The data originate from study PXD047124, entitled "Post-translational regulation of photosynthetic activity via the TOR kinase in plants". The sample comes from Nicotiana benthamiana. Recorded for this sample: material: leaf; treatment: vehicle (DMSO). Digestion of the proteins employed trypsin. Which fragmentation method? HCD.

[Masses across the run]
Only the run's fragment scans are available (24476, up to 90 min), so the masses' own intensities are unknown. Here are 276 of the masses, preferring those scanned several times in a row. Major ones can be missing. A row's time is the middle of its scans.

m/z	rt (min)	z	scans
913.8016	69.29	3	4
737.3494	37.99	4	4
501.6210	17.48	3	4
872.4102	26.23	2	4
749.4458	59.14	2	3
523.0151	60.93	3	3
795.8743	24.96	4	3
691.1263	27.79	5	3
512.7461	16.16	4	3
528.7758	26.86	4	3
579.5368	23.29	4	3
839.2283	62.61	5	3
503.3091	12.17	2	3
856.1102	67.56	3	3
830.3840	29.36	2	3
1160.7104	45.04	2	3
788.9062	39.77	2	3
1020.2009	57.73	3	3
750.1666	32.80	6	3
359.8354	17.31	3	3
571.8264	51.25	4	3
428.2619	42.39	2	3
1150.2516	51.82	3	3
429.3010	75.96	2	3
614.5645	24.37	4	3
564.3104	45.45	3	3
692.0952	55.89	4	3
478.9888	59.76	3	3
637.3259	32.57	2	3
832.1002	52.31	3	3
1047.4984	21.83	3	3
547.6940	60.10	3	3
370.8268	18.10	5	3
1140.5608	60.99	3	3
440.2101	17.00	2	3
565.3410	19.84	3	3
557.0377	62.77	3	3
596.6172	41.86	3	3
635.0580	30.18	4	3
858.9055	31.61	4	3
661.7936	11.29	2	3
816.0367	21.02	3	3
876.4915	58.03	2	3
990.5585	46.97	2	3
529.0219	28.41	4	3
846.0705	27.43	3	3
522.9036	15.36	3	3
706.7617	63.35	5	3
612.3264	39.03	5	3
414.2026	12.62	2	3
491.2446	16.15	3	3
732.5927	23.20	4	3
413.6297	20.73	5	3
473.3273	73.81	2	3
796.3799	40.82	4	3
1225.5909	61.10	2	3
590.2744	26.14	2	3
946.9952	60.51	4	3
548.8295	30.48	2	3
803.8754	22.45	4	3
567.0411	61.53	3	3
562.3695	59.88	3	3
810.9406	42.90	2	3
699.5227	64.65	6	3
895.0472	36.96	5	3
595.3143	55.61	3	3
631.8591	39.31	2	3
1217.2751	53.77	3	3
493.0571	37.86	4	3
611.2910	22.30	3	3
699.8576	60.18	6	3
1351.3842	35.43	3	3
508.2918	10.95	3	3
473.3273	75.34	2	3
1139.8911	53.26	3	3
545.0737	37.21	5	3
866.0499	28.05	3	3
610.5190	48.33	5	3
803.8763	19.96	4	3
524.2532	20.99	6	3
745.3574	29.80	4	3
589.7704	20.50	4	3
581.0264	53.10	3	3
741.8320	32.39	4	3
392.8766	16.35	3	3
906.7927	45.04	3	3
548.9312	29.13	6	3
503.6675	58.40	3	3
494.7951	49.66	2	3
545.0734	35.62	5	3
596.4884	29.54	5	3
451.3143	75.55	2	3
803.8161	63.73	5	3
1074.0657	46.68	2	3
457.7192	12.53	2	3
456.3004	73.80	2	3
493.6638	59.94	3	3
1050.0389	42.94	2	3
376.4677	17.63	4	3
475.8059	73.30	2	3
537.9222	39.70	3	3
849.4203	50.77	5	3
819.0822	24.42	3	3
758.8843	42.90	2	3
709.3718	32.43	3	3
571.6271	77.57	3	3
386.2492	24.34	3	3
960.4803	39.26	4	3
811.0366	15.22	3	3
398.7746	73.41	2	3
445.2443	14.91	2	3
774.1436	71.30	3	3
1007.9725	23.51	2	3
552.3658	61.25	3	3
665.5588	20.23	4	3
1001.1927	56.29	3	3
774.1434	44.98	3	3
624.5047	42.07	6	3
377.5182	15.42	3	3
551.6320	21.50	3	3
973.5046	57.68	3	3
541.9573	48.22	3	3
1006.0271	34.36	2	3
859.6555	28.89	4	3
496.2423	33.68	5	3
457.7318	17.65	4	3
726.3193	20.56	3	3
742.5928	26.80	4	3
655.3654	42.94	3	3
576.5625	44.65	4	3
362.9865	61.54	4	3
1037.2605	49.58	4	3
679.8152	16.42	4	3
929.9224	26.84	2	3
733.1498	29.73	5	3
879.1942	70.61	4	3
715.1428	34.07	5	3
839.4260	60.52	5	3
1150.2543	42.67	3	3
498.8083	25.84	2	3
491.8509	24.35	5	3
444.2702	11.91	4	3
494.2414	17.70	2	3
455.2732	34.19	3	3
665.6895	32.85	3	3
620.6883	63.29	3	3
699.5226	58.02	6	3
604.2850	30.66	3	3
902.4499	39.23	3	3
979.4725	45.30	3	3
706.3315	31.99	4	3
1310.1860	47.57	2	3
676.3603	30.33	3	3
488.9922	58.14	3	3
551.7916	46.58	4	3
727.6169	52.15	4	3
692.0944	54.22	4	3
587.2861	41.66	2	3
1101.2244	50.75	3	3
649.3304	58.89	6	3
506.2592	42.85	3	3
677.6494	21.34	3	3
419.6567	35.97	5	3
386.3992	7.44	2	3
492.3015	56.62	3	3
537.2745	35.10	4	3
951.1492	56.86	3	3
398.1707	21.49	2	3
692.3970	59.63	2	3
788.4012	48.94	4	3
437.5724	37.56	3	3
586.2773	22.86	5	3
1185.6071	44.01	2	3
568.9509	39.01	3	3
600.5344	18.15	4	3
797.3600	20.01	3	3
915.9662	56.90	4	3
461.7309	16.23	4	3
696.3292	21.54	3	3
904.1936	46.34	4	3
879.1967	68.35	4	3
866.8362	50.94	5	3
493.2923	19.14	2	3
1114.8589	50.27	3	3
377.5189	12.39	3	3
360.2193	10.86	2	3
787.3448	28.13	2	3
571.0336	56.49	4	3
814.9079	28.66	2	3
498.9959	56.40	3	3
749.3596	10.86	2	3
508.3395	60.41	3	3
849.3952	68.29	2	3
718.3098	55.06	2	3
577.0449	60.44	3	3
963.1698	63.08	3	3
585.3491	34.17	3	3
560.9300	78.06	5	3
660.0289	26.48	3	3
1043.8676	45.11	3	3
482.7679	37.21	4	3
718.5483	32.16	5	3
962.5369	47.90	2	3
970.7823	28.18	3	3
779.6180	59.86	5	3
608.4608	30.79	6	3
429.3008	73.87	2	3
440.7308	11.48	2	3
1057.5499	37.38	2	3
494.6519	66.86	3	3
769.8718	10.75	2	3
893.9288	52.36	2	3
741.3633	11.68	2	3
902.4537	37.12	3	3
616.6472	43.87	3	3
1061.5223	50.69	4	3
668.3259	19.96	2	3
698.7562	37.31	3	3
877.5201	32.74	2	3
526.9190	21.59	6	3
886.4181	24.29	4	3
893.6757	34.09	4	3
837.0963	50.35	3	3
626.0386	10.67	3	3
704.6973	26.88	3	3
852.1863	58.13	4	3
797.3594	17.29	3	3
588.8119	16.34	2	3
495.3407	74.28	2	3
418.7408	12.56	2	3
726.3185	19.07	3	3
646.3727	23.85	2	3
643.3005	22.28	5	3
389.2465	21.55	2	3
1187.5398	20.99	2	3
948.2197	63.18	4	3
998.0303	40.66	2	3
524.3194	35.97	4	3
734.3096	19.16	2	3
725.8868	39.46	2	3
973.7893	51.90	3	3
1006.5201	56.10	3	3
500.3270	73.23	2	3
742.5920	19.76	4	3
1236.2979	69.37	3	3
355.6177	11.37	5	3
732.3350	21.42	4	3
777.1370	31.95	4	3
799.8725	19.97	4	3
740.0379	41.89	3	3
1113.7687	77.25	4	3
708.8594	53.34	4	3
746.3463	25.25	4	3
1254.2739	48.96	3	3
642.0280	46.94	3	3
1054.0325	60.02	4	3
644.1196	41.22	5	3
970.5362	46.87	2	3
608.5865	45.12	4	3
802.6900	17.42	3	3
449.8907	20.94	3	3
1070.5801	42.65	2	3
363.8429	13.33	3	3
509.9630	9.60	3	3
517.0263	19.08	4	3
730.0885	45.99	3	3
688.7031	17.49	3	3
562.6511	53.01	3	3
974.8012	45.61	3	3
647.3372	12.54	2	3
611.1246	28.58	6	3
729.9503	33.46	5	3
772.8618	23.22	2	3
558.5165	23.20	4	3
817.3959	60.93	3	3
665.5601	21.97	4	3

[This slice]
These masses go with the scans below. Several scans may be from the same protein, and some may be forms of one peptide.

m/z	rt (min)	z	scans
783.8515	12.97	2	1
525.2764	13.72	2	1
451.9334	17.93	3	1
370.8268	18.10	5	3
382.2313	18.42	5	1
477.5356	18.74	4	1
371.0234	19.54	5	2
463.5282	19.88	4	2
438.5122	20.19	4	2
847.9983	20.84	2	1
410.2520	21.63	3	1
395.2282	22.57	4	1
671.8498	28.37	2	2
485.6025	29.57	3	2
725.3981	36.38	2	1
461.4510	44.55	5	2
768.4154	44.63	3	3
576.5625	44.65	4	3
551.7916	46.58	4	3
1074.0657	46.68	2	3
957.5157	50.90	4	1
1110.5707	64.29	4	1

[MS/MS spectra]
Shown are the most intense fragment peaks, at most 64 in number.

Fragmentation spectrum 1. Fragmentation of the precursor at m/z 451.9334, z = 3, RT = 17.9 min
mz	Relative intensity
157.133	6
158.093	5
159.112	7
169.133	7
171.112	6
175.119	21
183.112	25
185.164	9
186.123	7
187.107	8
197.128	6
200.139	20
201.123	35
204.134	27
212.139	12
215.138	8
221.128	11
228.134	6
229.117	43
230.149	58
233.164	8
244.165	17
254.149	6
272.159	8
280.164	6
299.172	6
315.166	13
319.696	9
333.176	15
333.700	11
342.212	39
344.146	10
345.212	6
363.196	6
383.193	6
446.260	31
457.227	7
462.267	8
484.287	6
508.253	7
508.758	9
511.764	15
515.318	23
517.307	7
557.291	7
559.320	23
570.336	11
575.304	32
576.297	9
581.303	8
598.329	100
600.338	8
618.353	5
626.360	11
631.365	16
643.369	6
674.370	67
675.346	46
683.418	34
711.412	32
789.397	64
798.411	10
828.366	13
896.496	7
Peak assignments: 244.165 y2+ +KP, 345.212 y3+ +T, 515.318 y5+ +GI, 643.369 y6+ +Q, 484.287 b4+, 598.329 b5+ +N, 711.412 b6+ +I, 896.496 b8+ +QG, 581.303 b5-NH3+, 185.164 a2+, 570.336 a5+, 683.418 a6+, 446.260 prec-NH3+++, 254.149 internal GIT-H2O, 272.159 internal GIT, 299.172 internal IQG
Suggested sequence: VLRDNIQGITKP
Match confidence: confident, 99%

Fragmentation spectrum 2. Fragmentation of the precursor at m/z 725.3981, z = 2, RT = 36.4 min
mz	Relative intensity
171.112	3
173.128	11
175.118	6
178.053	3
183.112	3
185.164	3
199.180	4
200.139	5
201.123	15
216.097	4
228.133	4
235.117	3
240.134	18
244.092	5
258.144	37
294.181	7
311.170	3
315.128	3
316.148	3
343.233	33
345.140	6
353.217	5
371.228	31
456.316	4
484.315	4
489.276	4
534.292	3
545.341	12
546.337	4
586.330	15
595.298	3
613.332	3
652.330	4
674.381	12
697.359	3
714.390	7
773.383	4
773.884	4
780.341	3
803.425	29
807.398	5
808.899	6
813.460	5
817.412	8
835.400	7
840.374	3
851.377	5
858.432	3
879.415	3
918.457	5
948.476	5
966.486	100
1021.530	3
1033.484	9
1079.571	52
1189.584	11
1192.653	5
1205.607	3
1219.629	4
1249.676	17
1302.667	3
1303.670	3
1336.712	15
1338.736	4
Peak assignments: 545.341 y5+, 674.381 y6+ +E, 803.425 y7+ +E, 966.486 y8+ +Y, 1079.571 y9+ +I, 1192.653 y10+ +L, 1249.676 y11+ +G, 1336.712 y12+ +S, 201.123 b2+ +IS, 258.144 b3+ +G, 371.228 b4+ +L, 484.315 b5+ +I, 1219.629 b11+, 948.476 y8-H2O+, 183.112 b2-H2O+, 240.134 b3-H2O+, 353.217 b4-H2O+, 173.128 a2+, 343.233 a4+, 456.316 a5+, 171.112 internal GL
Suggested sequence: ISGLIYEETRGVL
Match confidence: confident, 99%

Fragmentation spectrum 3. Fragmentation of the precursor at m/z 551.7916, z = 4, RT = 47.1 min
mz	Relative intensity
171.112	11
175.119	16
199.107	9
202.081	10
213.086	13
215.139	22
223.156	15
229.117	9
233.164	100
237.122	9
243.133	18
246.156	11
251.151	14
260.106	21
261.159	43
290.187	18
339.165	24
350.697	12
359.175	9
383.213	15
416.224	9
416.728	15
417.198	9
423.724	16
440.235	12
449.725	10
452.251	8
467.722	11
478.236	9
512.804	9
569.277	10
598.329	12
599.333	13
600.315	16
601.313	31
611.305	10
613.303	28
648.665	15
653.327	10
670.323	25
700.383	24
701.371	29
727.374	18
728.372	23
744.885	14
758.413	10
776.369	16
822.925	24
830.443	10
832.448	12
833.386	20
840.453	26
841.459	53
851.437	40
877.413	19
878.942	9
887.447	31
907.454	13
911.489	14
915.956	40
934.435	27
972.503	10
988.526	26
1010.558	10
Peak assignments: no assignments
Suggested sequence: not identified

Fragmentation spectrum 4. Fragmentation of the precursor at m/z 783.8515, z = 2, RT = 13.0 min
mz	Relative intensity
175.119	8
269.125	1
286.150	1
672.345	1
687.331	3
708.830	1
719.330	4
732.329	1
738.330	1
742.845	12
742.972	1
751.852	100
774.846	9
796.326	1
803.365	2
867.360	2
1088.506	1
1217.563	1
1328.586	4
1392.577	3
Peak assignments: no assignments
Suggested sequence: unidentified

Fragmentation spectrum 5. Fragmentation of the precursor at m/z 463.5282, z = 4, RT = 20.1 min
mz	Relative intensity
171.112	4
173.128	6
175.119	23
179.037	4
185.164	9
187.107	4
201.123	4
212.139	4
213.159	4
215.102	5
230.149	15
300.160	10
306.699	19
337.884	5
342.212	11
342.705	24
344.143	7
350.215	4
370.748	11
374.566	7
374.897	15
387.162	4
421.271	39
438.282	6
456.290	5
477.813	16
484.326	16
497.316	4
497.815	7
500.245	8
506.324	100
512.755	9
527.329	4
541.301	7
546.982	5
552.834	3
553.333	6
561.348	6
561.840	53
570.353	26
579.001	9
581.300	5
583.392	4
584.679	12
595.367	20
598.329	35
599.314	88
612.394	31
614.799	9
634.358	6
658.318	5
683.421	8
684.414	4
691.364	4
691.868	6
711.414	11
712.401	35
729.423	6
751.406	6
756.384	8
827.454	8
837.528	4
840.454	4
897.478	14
Peak assignments: 175.119 y1+ +R, 612.394 y5+, 306.699 y5++, 370.748 y6++ +K, 421.271 y7++ +T, 477.813 y8++ +I, 506.324 y9++ +G, 337.884 y9+++, 570.353 y10++ +Q, 684.414 y12++ +N[Deamidated]I, 546.982 y14+++ +RD, 584.679 y15+++ +L, 213.159 b2+ +VL, 599.314 b5+ +RDN[Deamidated], 300.160 b5++, 712.401 b6+ +I, 840.454 b7+ +Q, 897.478 b8+ +G, 595.367 y5-NH3+, 497.316 y9-H2O++, 497.815 y9-NH3++, 561.348 y10-H2O++, 561.840 y10-NH3++, 581.300 b5-H2O+, 185.164 a2+, 171.112 internal GI, 212.139 internal TK-H2O, 230.149 internal TK, 344.143 internal DN[Deamidated]I, 387.162 internal RDN[Deamidated], 438.282 internal PAIR, 500.245 internal LRDN[Deamidated]
Suggested sequence: VLRDN[Deamidated]IQGITKPAIRR
Match confidence: probable, 95%

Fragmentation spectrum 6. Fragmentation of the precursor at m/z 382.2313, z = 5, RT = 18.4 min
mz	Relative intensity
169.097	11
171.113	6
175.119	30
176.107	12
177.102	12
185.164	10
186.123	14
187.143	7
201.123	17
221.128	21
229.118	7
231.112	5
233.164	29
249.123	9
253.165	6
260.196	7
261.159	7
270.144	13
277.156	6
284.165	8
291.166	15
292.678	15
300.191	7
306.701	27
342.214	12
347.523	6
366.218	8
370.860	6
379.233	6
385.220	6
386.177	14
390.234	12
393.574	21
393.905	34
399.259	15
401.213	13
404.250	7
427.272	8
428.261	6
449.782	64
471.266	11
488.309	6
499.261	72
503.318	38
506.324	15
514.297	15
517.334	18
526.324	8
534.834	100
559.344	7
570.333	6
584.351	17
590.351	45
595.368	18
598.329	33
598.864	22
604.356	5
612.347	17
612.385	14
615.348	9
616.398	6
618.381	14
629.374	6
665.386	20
Peak assignments: 175.119 y1+ +R, 306.701 y5++, 399.259 y6++ +K[Carbamidomethyl], 449.782 y7++ +T, 300.191 y7+++, 506.324 y8++ +I, 534.834 y9++ +G, 598.864 y10++ +Q, 598.329 b5+, 427.272 y3-NH3+, 595.368 y5-NH3+, 526.324 y9-NH3++, 590.351 y10-NH3++, 185.164 a2+, 570.333 a5+, 385.220 internal LRD, 386.177 internal RDN, 499.261 internal LRDN
Suggested sequence: VLRDNIQGITK[Carbamidomethyl]PAIRR
Match confidence: probable, 90%

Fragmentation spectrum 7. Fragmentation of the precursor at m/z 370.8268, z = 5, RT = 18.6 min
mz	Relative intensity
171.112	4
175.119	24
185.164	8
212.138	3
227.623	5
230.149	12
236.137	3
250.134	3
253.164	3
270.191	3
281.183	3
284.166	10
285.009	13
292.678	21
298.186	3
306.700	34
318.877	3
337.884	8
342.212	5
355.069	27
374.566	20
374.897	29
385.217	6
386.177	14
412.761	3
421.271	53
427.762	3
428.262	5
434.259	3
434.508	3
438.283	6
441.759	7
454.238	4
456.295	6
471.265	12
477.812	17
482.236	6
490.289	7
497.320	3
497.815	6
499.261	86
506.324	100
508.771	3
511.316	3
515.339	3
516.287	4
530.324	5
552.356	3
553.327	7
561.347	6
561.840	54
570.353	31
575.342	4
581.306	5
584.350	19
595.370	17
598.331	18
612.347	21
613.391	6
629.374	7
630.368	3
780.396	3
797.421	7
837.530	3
Relative to scan 6, this peptide measures about 57.02 Da lighter. Shared peaks include scan 6's b5+, y1+ and y5++. Shifted by that mass, divided by the ion's charge: scan 6's y7++ to 421.271, y7+++ to 281.183, y8++ to 477.812, y9++ to 506.324, y10++ to 570.353.
Peak assignments: 175.119 y1+ +R, 515.339 y4+ +AIR, 306.700 y5++ +P, 421.271 y7++ +TK, 281.183 y7+++, 477.812 y8++ +I, 318.877 y8+++, 506.324 y9++ +G, 337.884 y9+++, 570.353 y10++ +Q, 584.350 y15+++, 598.331 b5+, 595.370 y5-NH3+, 298.186 y5-NH3++, 412.761 y7-NH3++, 497.320 y9-H2O++, 497.815 y9-NH3++, 561.347 y10-H2O++, 561.840 y10-NH3++, 581.306 b5-NH3+, 185.164 a2+, 171.112 internal GI, 212.138 internal TK-H2O, 230.149 internal TK, 270.191 internal LR, 385.217 internal LRD, 386.177 internal RDN, 438.283 internal PAIR, 499.261 internal LRDN
Suggested sequence: VLRDNIQGITKPAIRR
Match confidence: confident, 99%

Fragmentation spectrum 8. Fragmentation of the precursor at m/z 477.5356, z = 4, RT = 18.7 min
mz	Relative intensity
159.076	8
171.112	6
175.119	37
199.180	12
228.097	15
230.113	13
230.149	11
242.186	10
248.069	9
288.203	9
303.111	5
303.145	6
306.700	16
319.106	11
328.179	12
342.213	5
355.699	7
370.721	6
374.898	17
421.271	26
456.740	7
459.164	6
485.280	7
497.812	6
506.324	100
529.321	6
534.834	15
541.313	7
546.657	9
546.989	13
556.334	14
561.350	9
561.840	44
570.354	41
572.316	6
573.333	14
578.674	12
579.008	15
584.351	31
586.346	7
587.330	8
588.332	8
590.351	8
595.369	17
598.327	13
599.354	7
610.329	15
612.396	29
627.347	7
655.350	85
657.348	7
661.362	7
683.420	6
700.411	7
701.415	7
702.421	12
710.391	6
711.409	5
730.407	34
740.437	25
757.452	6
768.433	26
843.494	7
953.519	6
Compared with scan 7, this peptide measures about 57.02 Da heavier. The peaks in common include scan 7's y1+, y5++, y7++, y9++, y10++ and y15+++. Shifted by that mass: scan 7's b5+ to 655.350.
Peak assignments: 175.119 y1+ +R, 612.396 y5+, 306.700 y5++, 421.271 y7++ +TK, 506.324 y9++ +GI, 570.354 y10++ +Q, 546.657 y14+++, 584.351 y15+++ +L, 541.313 b4+, 655.350 b5+ +N, 328.179 b5++, 768.433 b6+ +I, 953.519 b8+ +QG, 595.369 y5-NH3+, 497.812 y9-NH3++, 561.350 y10-H2O++, 561.840 y10-NH3++, 242.186 a2+, 740.437 a6+, 171.112 internal GI, 230.149 internal TK, 546.989 y14+++ 13C
Suggested sequence: [Carbamidomethyl]-VLRDNIQGITKPAIRR
Match confidence: likely, 80%
Alternative assignments: VLRD[Carbamidomethyl]NIQGITKPAIRR [unlikely, 5%]; none of these [unlikely, 15%]

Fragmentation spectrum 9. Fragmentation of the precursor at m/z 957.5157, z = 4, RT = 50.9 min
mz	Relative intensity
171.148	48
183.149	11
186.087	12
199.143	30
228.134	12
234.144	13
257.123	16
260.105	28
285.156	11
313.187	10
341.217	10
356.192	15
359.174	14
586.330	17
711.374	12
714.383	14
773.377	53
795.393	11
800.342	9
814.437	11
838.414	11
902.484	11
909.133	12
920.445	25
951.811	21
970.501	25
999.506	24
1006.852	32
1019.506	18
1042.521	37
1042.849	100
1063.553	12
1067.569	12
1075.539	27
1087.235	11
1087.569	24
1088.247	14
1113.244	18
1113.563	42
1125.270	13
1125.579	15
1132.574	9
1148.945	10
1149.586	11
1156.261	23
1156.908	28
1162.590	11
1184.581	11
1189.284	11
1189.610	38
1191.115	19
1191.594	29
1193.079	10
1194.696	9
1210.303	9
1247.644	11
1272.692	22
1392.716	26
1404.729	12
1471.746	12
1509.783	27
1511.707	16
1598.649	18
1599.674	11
Peak assignments: 234.144 y2+ +SK, 773.377 y8+, 920.445 y9+ +F, 1019.506 y10+ +V, 1392.716 y13+ +PYI, 1162.590 y21++, 1191.115 y22++ +G, 1247.644 y23++ +L, 1404.729 y25++ +WQ, 1509.783 y27++ +PL, 1006.852 y27+++, 1063.553 y29+++ +GI, 1087.235 y30+++ +A, 1210.303 y34+++, 199.143 b2+ +VV, 171.148 a2+, 257.123 internal GQA, 285.156 internal VGQ, 313.187 internal QAL, 356.192 internal VGQA, 1087.569 y30+++ 13C
Suggested sequence: VVGQALAGIPLWQLGPESRHPEVPYIVFPGNVGDSK
Match confidence: probable, 90%

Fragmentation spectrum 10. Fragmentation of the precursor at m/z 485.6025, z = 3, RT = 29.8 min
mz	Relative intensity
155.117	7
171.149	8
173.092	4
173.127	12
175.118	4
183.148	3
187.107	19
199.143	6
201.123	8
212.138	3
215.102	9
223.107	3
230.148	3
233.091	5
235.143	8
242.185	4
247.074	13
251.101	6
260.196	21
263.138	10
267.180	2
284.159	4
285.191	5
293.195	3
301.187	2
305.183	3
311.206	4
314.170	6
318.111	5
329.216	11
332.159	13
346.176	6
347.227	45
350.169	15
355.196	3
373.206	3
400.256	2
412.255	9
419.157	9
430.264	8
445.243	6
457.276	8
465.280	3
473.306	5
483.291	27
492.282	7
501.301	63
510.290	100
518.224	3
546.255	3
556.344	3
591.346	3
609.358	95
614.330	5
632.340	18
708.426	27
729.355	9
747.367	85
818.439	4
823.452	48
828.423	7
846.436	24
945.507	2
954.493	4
Peak assignments: 260.196 y2+ +LK, 347.227 y3+ +S, 510.290 y4+ +Y, 609.358 y5+ +V, 305.183 y5++, 708.426 y6+ +V, 823.452 y7+ +D, 954.493 y8+ +M, 230.148 b2+ +KT, 329.216 b3+ +V, 430.264 b4+ +T, 501.301 b5+ +A, 632.340 b6+ +M, 747.367 b7+ +D, 846.436 b8+ +V, 945.507 b9+ +V, 242.185 y2-H2O+, 492.282 y4-H2O+, 591.346 y5-H2O+, 212.138 b2-H2O+, 311.206 b3-H2O+, 412.255 b4-H2O+, 483.291 b5-H2O+, 614.330 b6-H2O+, 729.355 b7-H2O+, 828.423 b8-H2O+, 473.306 a5+, 818.439 a8+, 171.149 internal VV-CO, 173.092 internal TA, 173.127 internal TV-CO, 187.107 internal DV-CO, 199.143 internal VV, 201.123 internal TV, 215.102 internal DV, 223.107 internal YS-CO, 233.091 internal YS-H2O, 235.143 internal VY-CO, 247.074 internal MD, 251.101 internal YS, 263.138 internal VY, 314.170 internal DVV, 318.111 internal AMD, 332.159 internal VYS-H2O, 350.169 internal VYS, 373.206 internal TVTA, 419.157 internal TAMD
Suggested sequence: KTVTAMDVVYSLK
Match confidence: confident, 99%

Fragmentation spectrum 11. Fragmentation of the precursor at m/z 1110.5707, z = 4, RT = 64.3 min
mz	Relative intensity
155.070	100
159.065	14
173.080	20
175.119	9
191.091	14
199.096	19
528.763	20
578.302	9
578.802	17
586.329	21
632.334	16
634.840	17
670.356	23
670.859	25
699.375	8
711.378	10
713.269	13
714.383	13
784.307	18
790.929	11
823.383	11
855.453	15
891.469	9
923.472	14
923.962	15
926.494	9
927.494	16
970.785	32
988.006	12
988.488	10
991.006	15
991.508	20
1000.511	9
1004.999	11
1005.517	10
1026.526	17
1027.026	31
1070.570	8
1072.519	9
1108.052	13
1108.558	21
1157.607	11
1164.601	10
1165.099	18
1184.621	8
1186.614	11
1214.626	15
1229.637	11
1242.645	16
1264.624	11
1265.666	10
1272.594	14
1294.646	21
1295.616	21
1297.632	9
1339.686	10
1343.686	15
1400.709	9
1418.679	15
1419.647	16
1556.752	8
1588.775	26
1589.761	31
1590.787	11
Peak assignments: no assignments
Suggested sequence: unknown

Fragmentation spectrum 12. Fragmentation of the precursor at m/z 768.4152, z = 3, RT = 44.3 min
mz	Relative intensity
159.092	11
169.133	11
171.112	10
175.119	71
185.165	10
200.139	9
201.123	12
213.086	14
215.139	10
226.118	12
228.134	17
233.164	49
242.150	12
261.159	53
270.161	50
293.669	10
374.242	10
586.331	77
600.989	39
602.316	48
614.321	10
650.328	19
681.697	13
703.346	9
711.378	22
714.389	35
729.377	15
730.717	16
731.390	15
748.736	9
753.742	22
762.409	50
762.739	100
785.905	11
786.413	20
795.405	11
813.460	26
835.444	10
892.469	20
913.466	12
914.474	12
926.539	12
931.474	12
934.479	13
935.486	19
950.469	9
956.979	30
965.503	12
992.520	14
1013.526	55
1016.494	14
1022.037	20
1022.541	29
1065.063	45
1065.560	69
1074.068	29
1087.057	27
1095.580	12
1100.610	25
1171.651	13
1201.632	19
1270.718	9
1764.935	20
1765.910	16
Peak assignments: 175.119 y1+ +R, 270.161 y4++ +HAR, 602.316 y10++, 965.503 y16++, 1022.037 y17++ +L, 681.697 y17+++, 1095.580 y18++ +F, 730.717 y18+++, 261.159 b2+ +IF, 374.242 b3+ +L, 1100.610 b9+, 1171.651 b10+ +A, 586.331 b10++, 1270.718 b11+ +V, 1764.935 b15+, 1065.063 b18++ +HAR, 914.474 y7-H2O+, 1016.494 y8-NH3+, 729.377 y12-NH3++, 785.905 y13-NH3++, 835.444 y14-NH3++, 892.469 y15-NH3++, 956.979 y16-NH3++, 1013.526 y17-NH3++, 1087.057 y18-NH3++, 233.164 a2+, 762.409 prec-H2O+++, 762.739 prec-NH3+++, 171.112 internal AV, 201.123 internal VT, 786.413 y13-NH3++ 13C, 1022.541 y17++ 13C, 1065.560 b18++ 13C
Suggested sequence: IFLENVIRDAVTYTEHARR
Match confidence: probable, 90%

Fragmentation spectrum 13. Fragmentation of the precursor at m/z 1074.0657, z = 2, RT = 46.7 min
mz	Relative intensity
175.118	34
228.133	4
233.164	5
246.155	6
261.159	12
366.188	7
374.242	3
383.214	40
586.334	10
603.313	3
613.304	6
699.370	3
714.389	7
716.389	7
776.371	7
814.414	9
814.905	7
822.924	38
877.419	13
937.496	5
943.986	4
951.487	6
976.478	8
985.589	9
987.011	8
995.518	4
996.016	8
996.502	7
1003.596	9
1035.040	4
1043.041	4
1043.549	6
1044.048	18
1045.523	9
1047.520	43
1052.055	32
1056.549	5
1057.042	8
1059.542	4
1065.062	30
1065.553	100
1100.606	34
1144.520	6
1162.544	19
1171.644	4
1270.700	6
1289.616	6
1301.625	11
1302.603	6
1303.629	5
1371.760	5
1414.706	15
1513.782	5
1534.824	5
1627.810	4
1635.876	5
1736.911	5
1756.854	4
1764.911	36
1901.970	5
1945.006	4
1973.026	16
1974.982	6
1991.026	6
Compared with scan 12, this peptide measures about 156.11 Da lighter. Shared peaks include scan 12's b2+, b3+, b9+, b10+, b11+, b15+ and y1+. Shifted by that mass, divided by the ion's charge: that scan's b18++ to 987.011 (b17++ here), y17++ to 943.986 (y16++ here).
Peak assignments: 175.118 y1+ +R, 246.155 y2+ +A, 383.214 y3+ +H, 613.304 y5+ +TE, 776.371 y6+ +Y, 877.419 y7+ +T, 976.478 y8+ +V, 1047.520 y9+ +A, 1162.544 y10+ +D, 822.924 y14++, 943.986 y16++ +LE, 261.159 b2+ +IF, 374.242 b3+ +L, 716.389 b6+ +ENV, 985.589 b8+ +IR, 1100.606 b9+ +D, 1171.644 b10+ +A, 1270.700 b11+ +V, 1371.760 b12+ +T, 1534.824 b13+ +Y, 1635.876 b14+ +T, 1764.911 b15+ +E, 1901.970 b16+ +H, 951.487 b16++, 1973.026 b17+ +A, 987.011 b17++, 366.188 y3-NH3+, 1301.625 y11-NH3+, 1414.706 y12-NH3+, 1513.782 y13-NH3+, 1627.810 y14-NH3+, 814.414 y14-NH3++, 1756.854 y15-NH3+, 699.370 b6-NH3+, 233.164 a2+, 1736.911 a15+, 1945.006 a17+, 1065.062 prec-H2O++, 1065.553 prec-NH3++
Suggested sequence: IFLENVIRDAVTYTEHAR
Match confidence: confident, 99%

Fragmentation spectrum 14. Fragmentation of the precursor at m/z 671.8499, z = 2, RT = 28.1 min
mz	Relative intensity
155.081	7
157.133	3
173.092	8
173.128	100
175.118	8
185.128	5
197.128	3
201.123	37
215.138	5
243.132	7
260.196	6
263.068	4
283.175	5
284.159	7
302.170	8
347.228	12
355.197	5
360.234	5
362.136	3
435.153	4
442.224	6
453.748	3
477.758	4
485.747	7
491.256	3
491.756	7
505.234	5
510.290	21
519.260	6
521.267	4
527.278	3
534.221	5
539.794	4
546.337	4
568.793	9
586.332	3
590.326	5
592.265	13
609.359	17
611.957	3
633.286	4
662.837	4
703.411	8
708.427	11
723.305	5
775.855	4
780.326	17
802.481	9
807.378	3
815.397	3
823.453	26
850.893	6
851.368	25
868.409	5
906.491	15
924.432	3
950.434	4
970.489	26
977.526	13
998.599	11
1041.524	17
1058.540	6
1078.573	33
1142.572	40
Compared with scan 10, the neutral mass is about 112.10 Da lighter. Shared peaks include that scan's y2+, y3+, y4+, y5+, y6+ and y7+.
Peak assignments: 260.196 y2+ +LK, 347.228 y3+ +S, 510.290 y4+ +Y, 609.359 y5+ +V, 708.427 y6+ +V, 823.453 y7+ +D, 970.489 y8+ +M[Oxidation], 485.747 y8++, 1041.524 y9+ +A, 521.267 y9++, 1142.572 y10+ +T, 201.123 b2+ +TV, 302.170 b3+ +T, 906.491 y8-CH4SO+, 453.748 y8-CH4SO++, 977.526 y9-CH4SO+, 1078.573 y10-CH4SO+, 284.159 b3-H2O+, 355.197 b4-H2O+, 815.397 b8-H2O+, 173.128 a2+, 662.837 prec-H2O++, 155.081 internal TA-H2O, 173.092 internal TA, 263.068 internal M[Oxidation]D, 362.136 internal M[Oxidation]DV, 435.153 internal TAM[Oxidation]D
Suggested sequence: TVTAM[Oxidation]DVVYSLK
Match confidence: confident, 99%

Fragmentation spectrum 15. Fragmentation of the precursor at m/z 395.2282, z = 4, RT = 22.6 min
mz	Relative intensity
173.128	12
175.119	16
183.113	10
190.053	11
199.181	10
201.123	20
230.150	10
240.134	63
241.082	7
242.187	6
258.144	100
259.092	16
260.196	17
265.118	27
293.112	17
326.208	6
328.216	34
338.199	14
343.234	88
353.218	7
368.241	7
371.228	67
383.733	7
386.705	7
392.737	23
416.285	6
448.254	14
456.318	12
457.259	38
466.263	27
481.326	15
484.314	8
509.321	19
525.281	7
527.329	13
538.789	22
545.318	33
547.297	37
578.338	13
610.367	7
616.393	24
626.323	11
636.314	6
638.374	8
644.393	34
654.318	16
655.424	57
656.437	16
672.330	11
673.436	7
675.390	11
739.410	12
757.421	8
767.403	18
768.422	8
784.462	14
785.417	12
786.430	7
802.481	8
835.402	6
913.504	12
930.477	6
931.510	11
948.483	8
Compared with scan 2, this peptide measures about 128.10 Da heavier. Shared peaks include scan 2's b2+, b3+, b4+ and b5+. Shifted by that mass: that scan's y5+ to 673.436 (y6+ here), y6+ to 802.481 (y7+ here).
Peak assignments: 260.196 y2+ +LK, 416.285 y4+ +GV, 673.436 y6+ +TR, 802.481 y7+ +E, 466.263 y8++ +E, 201.123 b2+ +IS, 258.144 b3+ +G, 371.228 b4+ +L, 484.314 b5+ +I, 242.187 y2-H2O+, 655.424 y6-H2O+, 328.216 y6-H2O++, 784.462 y7-H2O+, 392.737 y7-H2O++, 913.504 y8-H2O+, 457.259 y8-H2O++, 538.789 y9-H2O++, 183.113 b2-H2O+, 240.134 b3-H2O+, 353.218 b4-H2O+, 173.128 a2+, 230.150 a3+, 343.234 a4+, 456.318 a5+, 241.082 internal EE-H2O, 259.092 internal EE, 265.118 internal YE-CO, 293.112 internal YE
Suggested sequence: ISGLIYEETRGVLK
Match confidence: confident, 99%

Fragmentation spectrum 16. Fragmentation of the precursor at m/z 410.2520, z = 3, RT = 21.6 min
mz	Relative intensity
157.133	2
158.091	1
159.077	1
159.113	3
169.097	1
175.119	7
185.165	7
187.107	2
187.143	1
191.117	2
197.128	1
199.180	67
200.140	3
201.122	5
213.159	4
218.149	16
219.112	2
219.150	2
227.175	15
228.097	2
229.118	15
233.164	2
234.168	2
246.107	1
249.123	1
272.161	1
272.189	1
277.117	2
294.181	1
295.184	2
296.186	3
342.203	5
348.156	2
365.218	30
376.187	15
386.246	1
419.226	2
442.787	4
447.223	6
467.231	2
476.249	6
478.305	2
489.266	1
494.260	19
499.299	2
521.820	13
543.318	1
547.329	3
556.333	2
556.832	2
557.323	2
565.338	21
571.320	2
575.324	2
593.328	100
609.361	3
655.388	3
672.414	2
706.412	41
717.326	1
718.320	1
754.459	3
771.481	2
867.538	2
Peak assignments: 175.119 y1+ +R, 272.189 y4++ +IVR, 672.414 y5+ +E, 771.481 y6+ +V, 386.246 y6++, 442.787 y7++ +L, 478.305 y8++ +A, 521.820 y9++ +S, 565.338 y10++ +S, 187.107 b2+ +VS, 557.323 b6+, 158.091 y1-NH3+, 655.388 y5-NH3+, 754.459 y6-NH3+, 867.538 y7-NH3+, 556.333 y10-H2O++, 169.097 b2-H2O+, 159.113 a2+, 556.832 y10-H2O++ 13C
Suggested sequence: VSSALVEIVRR
Match confidence: confident, 99%

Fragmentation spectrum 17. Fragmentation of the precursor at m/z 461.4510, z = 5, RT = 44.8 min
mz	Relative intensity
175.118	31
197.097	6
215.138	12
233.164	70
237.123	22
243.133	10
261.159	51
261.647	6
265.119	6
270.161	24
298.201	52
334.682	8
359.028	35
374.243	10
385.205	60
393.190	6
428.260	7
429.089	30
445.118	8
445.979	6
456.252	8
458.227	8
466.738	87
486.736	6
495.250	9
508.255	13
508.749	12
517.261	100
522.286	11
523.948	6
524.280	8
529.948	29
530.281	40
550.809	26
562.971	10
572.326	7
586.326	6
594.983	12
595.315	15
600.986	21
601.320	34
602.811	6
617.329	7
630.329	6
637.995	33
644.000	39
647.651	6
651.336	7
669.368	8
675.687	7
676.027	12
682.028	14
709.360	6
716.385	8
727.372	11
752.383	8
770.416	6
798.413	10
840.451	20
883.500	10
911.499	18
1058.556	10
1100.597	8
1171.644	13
The same neutral mass as scan 12, in a different charge state and at about the same time. Recurring here: that scan's b2+, b3+, b9+, b10+, b10++, y1+ and y4++.
Peak assignments: 175.118 y1+ +R, 270.161 y4++ +HAR, 334.682 y5++ +E, 385.205 y6++ +T, 466.738 y7++ +Y, 517.261 y8++ +T, 529.948 y13+++, 562.971 y14+++ +V, 600.986 y15+++ +N, 644.000 y16+++ +E, 261.159 b2+ +IF, 374.243 b3+ +L, 617.329 b5+ +EN, 1100.597 b9+, 550.809 b9++, 1171.644 b10+ +A, 586.326 b10++, 522.286 y4-NH3+, 261.647 y4-NH3++, 651.336 y5-NH3+, 752.383 y6-NH3+, 458.227 y7-NH3++, 508.255 y8-H2O++, 508.749 y8-NH3++, 233.164 a2+, 215.138 internal LE-CO, 237.123 internal TY-CO, 243.133 internal LE, 265.119 internal TY, 456.252 internal IRDA, 530.281 y13+++ 13C, 601.320 y15+++ 13C
Suggested sequence: IFLENVIRDAVTYTEHARR
Match confidence: confident, 99%

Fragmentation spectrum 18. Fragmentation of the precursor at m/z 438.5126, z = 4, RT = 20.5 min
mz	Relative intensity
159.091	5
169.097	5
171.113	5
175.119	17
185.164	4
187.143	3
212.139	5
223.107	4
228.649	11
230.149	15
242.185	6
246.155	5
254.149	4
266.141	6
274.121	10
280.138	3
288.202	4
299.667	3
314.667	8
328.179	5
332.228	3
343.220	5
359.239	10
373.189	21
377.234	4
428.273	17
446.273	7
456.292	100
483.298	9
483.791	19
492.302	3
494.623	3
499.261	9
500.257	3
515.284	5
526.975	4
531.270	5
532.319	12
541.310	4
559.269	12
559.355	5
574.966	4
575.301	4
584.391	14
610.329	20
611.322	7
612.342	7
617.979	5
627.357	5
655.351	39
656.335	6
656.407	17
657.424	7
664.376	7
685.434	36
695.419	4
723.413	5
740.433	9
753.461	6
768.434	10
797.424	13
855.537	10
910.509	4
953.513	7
Peak assignments: no assignments
Suggested sequence: no confident match

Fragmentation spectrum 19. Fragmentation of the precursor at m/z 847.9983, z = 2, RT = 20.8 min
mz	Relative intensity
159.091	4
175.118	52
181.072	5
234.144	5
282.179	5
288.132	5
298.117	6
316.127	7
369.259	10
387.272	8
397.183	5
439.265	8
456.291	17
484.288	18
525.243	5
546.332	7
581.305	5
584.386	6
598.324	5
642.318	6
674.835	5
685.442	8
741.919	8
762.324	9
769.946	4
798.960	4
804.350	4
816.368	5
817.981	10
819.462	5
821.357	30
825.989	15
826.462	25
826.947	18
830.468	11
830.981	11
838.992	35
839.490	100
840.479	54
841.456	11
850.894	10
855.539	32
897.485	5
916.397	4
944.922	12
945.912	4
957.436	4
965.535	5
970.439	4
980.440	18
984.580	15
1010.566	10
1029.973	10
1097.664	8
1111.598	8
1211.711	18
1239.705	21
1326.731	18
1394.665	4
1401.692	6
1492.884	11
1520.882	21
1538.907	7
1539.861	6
Against scan 5, the neutral mass is about 156.10 Da lighter. The peaks in common include scan 5's b8+ and y1+. Shifted by that mass: scan 5's y5+ to 456.291 (y4+ here).
Peak assignments: 175.118 y1+ +R, 456.291 y4+ +PAI, 584.386 y5+ +K, 685.442 y6+ +T, 855.539 y8+ +GI, 984.580 y9+ +Q[Deamidated], 1097.664 y10+ +I, 1211.711 y11+ +N, 1326.731 y12+ +D, 741.919 y13++ +R, 369.259 b3+ +VLR, 484.288 b4+ +D, 598.324 b5+ +N, 897.485 b8+ +IQ[Deamidated]G, 1010.566 b9+ +I, 1111.598 b10+ +T, 1239.705 b11+ +K, 1520.882 b14+ +PAI, 439.265 y4-NH3+, 581.305 b5-NH3+, 1492.884 a14+, 838.992 prec-H2O++, 839.490 prec-NH3++, 282.179 internal PAI
Suggested sequence: VLRDNIQ[Deamidated]GITKPAIR
Match confidence: confident, 99%

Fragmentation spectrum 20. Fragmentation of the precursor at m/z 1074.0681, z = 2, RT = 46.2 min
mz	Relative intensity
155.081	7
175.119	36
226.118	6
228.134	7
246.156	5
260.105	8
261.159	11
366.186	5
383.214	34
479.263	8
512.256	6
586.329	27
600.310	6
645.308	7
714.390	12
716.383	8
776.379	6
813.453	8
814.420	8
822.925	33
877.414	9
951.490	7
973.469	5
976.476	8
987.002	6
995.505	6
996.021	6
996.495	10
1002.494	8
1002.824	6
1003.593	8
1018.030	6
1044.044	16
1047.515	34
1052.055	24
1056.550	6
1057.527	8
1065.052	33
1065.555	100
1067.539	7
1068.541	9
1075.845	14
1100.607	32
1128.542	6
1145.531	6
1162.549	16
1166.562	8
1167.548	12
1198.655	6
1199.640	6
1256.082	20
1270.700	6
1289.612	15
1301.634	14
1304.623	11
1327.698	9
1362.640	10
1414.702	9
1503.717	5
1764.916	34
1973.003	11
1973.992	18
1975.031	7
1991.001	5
The same precursor as scan 13. Shared peaks include scan 13's y1+, y2+, y3+, y7+, y8+, y9+, y10+ and y14++.
Peak assignments: 175.119 y1+ +R, 246.156 y2+ +A, 383.214 y3+ +H, 512.256 y4+ +E, 877.414 y7+ +TYT, 976.476 y8+ +V, 1047.515 y9+ +A, 1162.549 y10+ +D, 822.925 y14++, 261.159 b2+ +IF, 1100.607 b9+, 586.329 b10++ +A, 1764.916 b15+, 951.490 b16++ +H, 1973.003 b17+ +A, 987.002 b17++, 366.186 y3-NH3+, 1414.702 y12-NH3+, 814.420 y14-NH3++, 1065.052 prec-H2O++, 1065.555 prec-NH3++, 1973.992 b17+ 13C
Suggested sequence: IFLENVIRDAVTYTEHAR
Match confidence: confident, 99%

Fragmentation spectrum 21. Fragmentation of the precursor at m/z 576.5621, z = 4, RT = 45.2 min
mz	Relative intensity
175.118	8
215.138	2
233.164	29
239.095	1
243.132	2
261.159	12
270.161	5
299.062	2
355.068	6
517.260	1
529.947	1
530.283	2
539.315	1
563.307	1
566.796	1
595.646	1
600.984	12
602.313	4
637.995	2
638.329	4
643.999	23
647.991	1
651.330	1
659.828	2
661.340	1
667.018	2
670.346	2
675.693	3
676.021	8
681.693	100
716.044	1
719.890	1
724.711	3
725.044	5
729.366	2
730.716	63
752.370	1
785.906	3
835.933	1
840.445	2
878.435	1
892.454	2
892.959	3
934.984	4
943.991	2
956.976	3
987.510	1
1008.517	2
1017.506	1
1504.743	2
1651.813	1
The same neutral mass as scan 17, in a different charge state and at about the same time. Recurring here: scan 17's b2+, y1+, y4++, y8++, y13+++, y15+++ and y16+++.
Peak assignments: 175.118 y1+ +R, 539.315 y4+ +HAR, 270.161 y4++, 517.260 y8++, 566.796 y9++ +V, 602.313 y10++ +A, 659.828 y11++ +D, 529.947 y13+++ +IR, 600.984 y15+++ +NV, 643.999 y16+++ +E, 681.693 y17+++ +L, 730.716 y18+++ +F, 261.159 b2+ +IF, 651.330 y5-NH3+, 752.370 y6-NH3+, 729.366 y12-NH3++, 785.906 y13-NH3++, 892.454 y15-NH3++, 956.976 y16-NH3++, 233.164 a2+, 215.138 internal LE-CO, 243.132 internal LE, 530.283 y13+++ 13C, 892.959 y15-NH3++ 13C
Suggested sequence: IFLENVIRDAVTYTEHARR
Match confidence: confident, 99%

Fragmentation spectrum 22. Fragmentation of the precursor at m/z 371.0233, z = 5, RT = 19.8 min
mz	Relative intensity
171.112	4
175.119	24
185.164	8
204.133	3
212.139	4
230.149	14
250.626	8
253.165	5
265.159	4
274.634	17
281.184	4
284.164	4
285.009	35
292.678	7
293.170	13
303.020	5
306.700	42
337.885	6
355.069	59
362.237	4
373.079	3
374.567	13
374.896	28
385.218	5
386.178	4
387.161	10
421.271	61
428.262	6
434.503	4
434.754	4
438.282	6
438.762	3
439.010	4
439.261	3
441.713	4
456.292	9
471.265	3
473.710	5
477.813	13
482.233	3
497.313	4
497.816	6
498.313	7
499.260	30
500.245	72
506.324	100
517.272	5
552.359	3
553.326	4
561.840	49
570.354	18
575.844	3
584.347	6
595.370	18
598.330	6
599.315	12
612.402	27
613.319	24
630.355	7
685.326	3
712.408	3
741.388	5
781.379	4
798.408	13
The same neutral mass as scan 5, at another charge and at about the same time. Recurring here: that scan's b5+, y1+, y5++, y7++, y8++, y9++, y9+++ and y10++.
Peak assignments: 175.119 y1+ +R, 306.700 y5++, 421.271 y7++ +TK, 281.184 y7+++, 477.813 y8++ +I, 506.324 y9++ +G, 337.885 y9+++, 570.354 y10++ +Q, 599.315 b5+, 498.313 y4-NH3+, 595.370 y5-NH3+, 362.237 y6-NH3++, 497.313 y9-H2O++, 497.816 y9-NH3++, 561.840 y10-NH3++, 185.164 a2+, 171.112 internal GI, 212.139 internal TK-H2O, 230.149 internal TK, 385.218 internal LRD, 387.161 internal RDN[Deamidated], 438.282 internal PAIR, 500.245 internal LRDN[Deamidated]
Suggested sequence: VLRDN[Deamidated]IQGITKPAIRR
Match confidence: probable, 85%
Alternative assignments: none of these [unlikely, 15%]

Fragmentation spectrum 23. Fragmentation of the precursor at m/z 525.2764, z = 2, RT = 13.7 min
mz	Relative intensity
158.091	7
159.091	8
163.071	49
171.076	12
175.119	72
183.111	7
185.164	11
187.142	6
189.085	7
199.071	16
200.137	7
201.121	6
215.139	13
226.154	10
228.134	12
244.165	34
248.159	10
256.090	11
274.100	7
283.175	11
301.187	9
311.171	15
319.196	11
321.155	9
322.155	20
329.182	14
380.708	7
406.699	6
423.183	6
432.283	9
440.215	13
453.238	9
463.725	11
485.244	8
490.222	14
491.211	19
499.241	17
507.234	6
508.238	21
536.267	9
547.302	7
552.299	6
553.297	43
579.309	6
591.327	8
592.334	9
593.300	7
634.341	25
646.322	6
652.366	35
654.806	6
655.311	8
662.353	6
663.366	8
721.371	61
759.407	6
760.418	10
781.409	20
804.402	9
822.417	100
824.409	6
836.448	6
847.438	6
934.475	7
Peak assignments: 248.159 y2+ +TK, 319.196 y3+ +A, 432.283 y4+ +L, 547.302 y5+ +D, 634.341 y6+ +S, 721.371 y7+ +S, 822.417 y8+ +T, 228.134 b3+ +GGI, 329.182 b4+ +T, 301.187 y3-H2O+, 804.402 y8-H2O+, 311.171 b4-H2O+, 200.137 a3+
Suggested sequence: GGITSSDLATK
Match confidence: confident, 99%

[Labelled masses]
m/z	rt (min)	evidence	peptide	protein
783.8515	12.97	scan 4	unlabelled	-
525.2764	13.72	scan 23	GGITSSDLATK	Uncharacterized protein LOC107760560 (A0A1S3X344)
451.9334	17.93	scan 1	VLRDNIQGITKP	Histone H4 (A0A1U7Z0C3)
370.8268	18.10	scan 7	VLRDNIQGITKPAIRR	Histone H4 (A0A1U7Z0C3)
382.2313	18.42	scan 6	VLRDNIQGITK[Carbamidomethyl]PAIRR	Histone H4 (A0A1U7Z0C3)
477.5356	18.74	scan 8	[Carbamidomethyl]-VLRDNIQGITKPAIRR (site uncertain)	Histone H4 (A0A1U7Z0C3)
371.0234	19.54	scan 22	VLRDN[Deamidated]IQGITKPAIRR	Histone H4 (A0A1U7Z0C3)
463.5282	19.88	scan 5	VLRDN[Deamidated]IQGITKPAIRR	Histone H4 (A0A1U7Z0C3)
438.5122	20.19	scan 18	unlabelled	-
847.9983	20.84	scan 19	VLRDNIQ[Deamidated]GITKPAIR	Histone H4 (A0A1U7Z0C3)
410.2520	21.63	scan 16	VSSALVEIVRR	Uncharacterized protein LOC107760560 (A0A1S3X344)
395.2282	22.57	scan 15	ISGLIYEETRGVLK	Histone H4 (A0A1U7Z0C3)
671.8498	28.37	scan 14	TVTAM[Oxidation]DVVYSLK	a variant or close relative of Histone H4 (A0A1U7Z0C3)
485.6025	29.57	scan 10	KTVTAMDVVYSLK	a variant or close relative of Histone H4 (A0A1U7Z0C3)
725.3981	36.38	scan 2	ISGLIYEETRGVL	Histone H4 (A0A1U7Z0C3)
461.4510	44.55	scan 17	IFLENVIRDAVTYTEHARR	Histone H4 (A0A1U7Z0C3)
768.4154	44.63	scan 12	IFLENVIRDAVTYTEHARR	Histone H4 (A0A1U7Z0C3)
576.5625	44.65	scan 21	IFLENVIRDAVTYTEHARR	Histone H4 (A0A1U7Z0C3)
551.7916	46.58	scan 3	unlabelled	-
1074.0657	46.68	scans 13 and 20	IFLENVIRDAVTYTEHAR	Histone H4 (A0A1U7Z0C3)
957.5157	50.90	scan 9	VVGQALAGIPLWQLGPESRHPEVPYIVFPGNVGDSK	Uncharacterized protein LOC107760560 (A0A1S3X344)
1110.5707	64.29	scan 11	unlabelled	-

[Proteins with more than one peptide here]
- Scans 1, 2, 5, 6, 7, 8, 10, 12, 13, 14, 15, 17, 19, 20, 21 and 22: 9 peptides of Histone H4 (LOC104249611, A0A1U7Z0C3, Nicotiana sylvestris) or of its close relatives.
- Scans 9, 16 and 23: 3 peptides of Uncharacterized protein LOC107760560 (LOC107760560, A0A1S3X344, Nicotiana tabacum). These scans cover residues 1010-1020, 1032-1042 and 1051-1086 of its 1379 residues.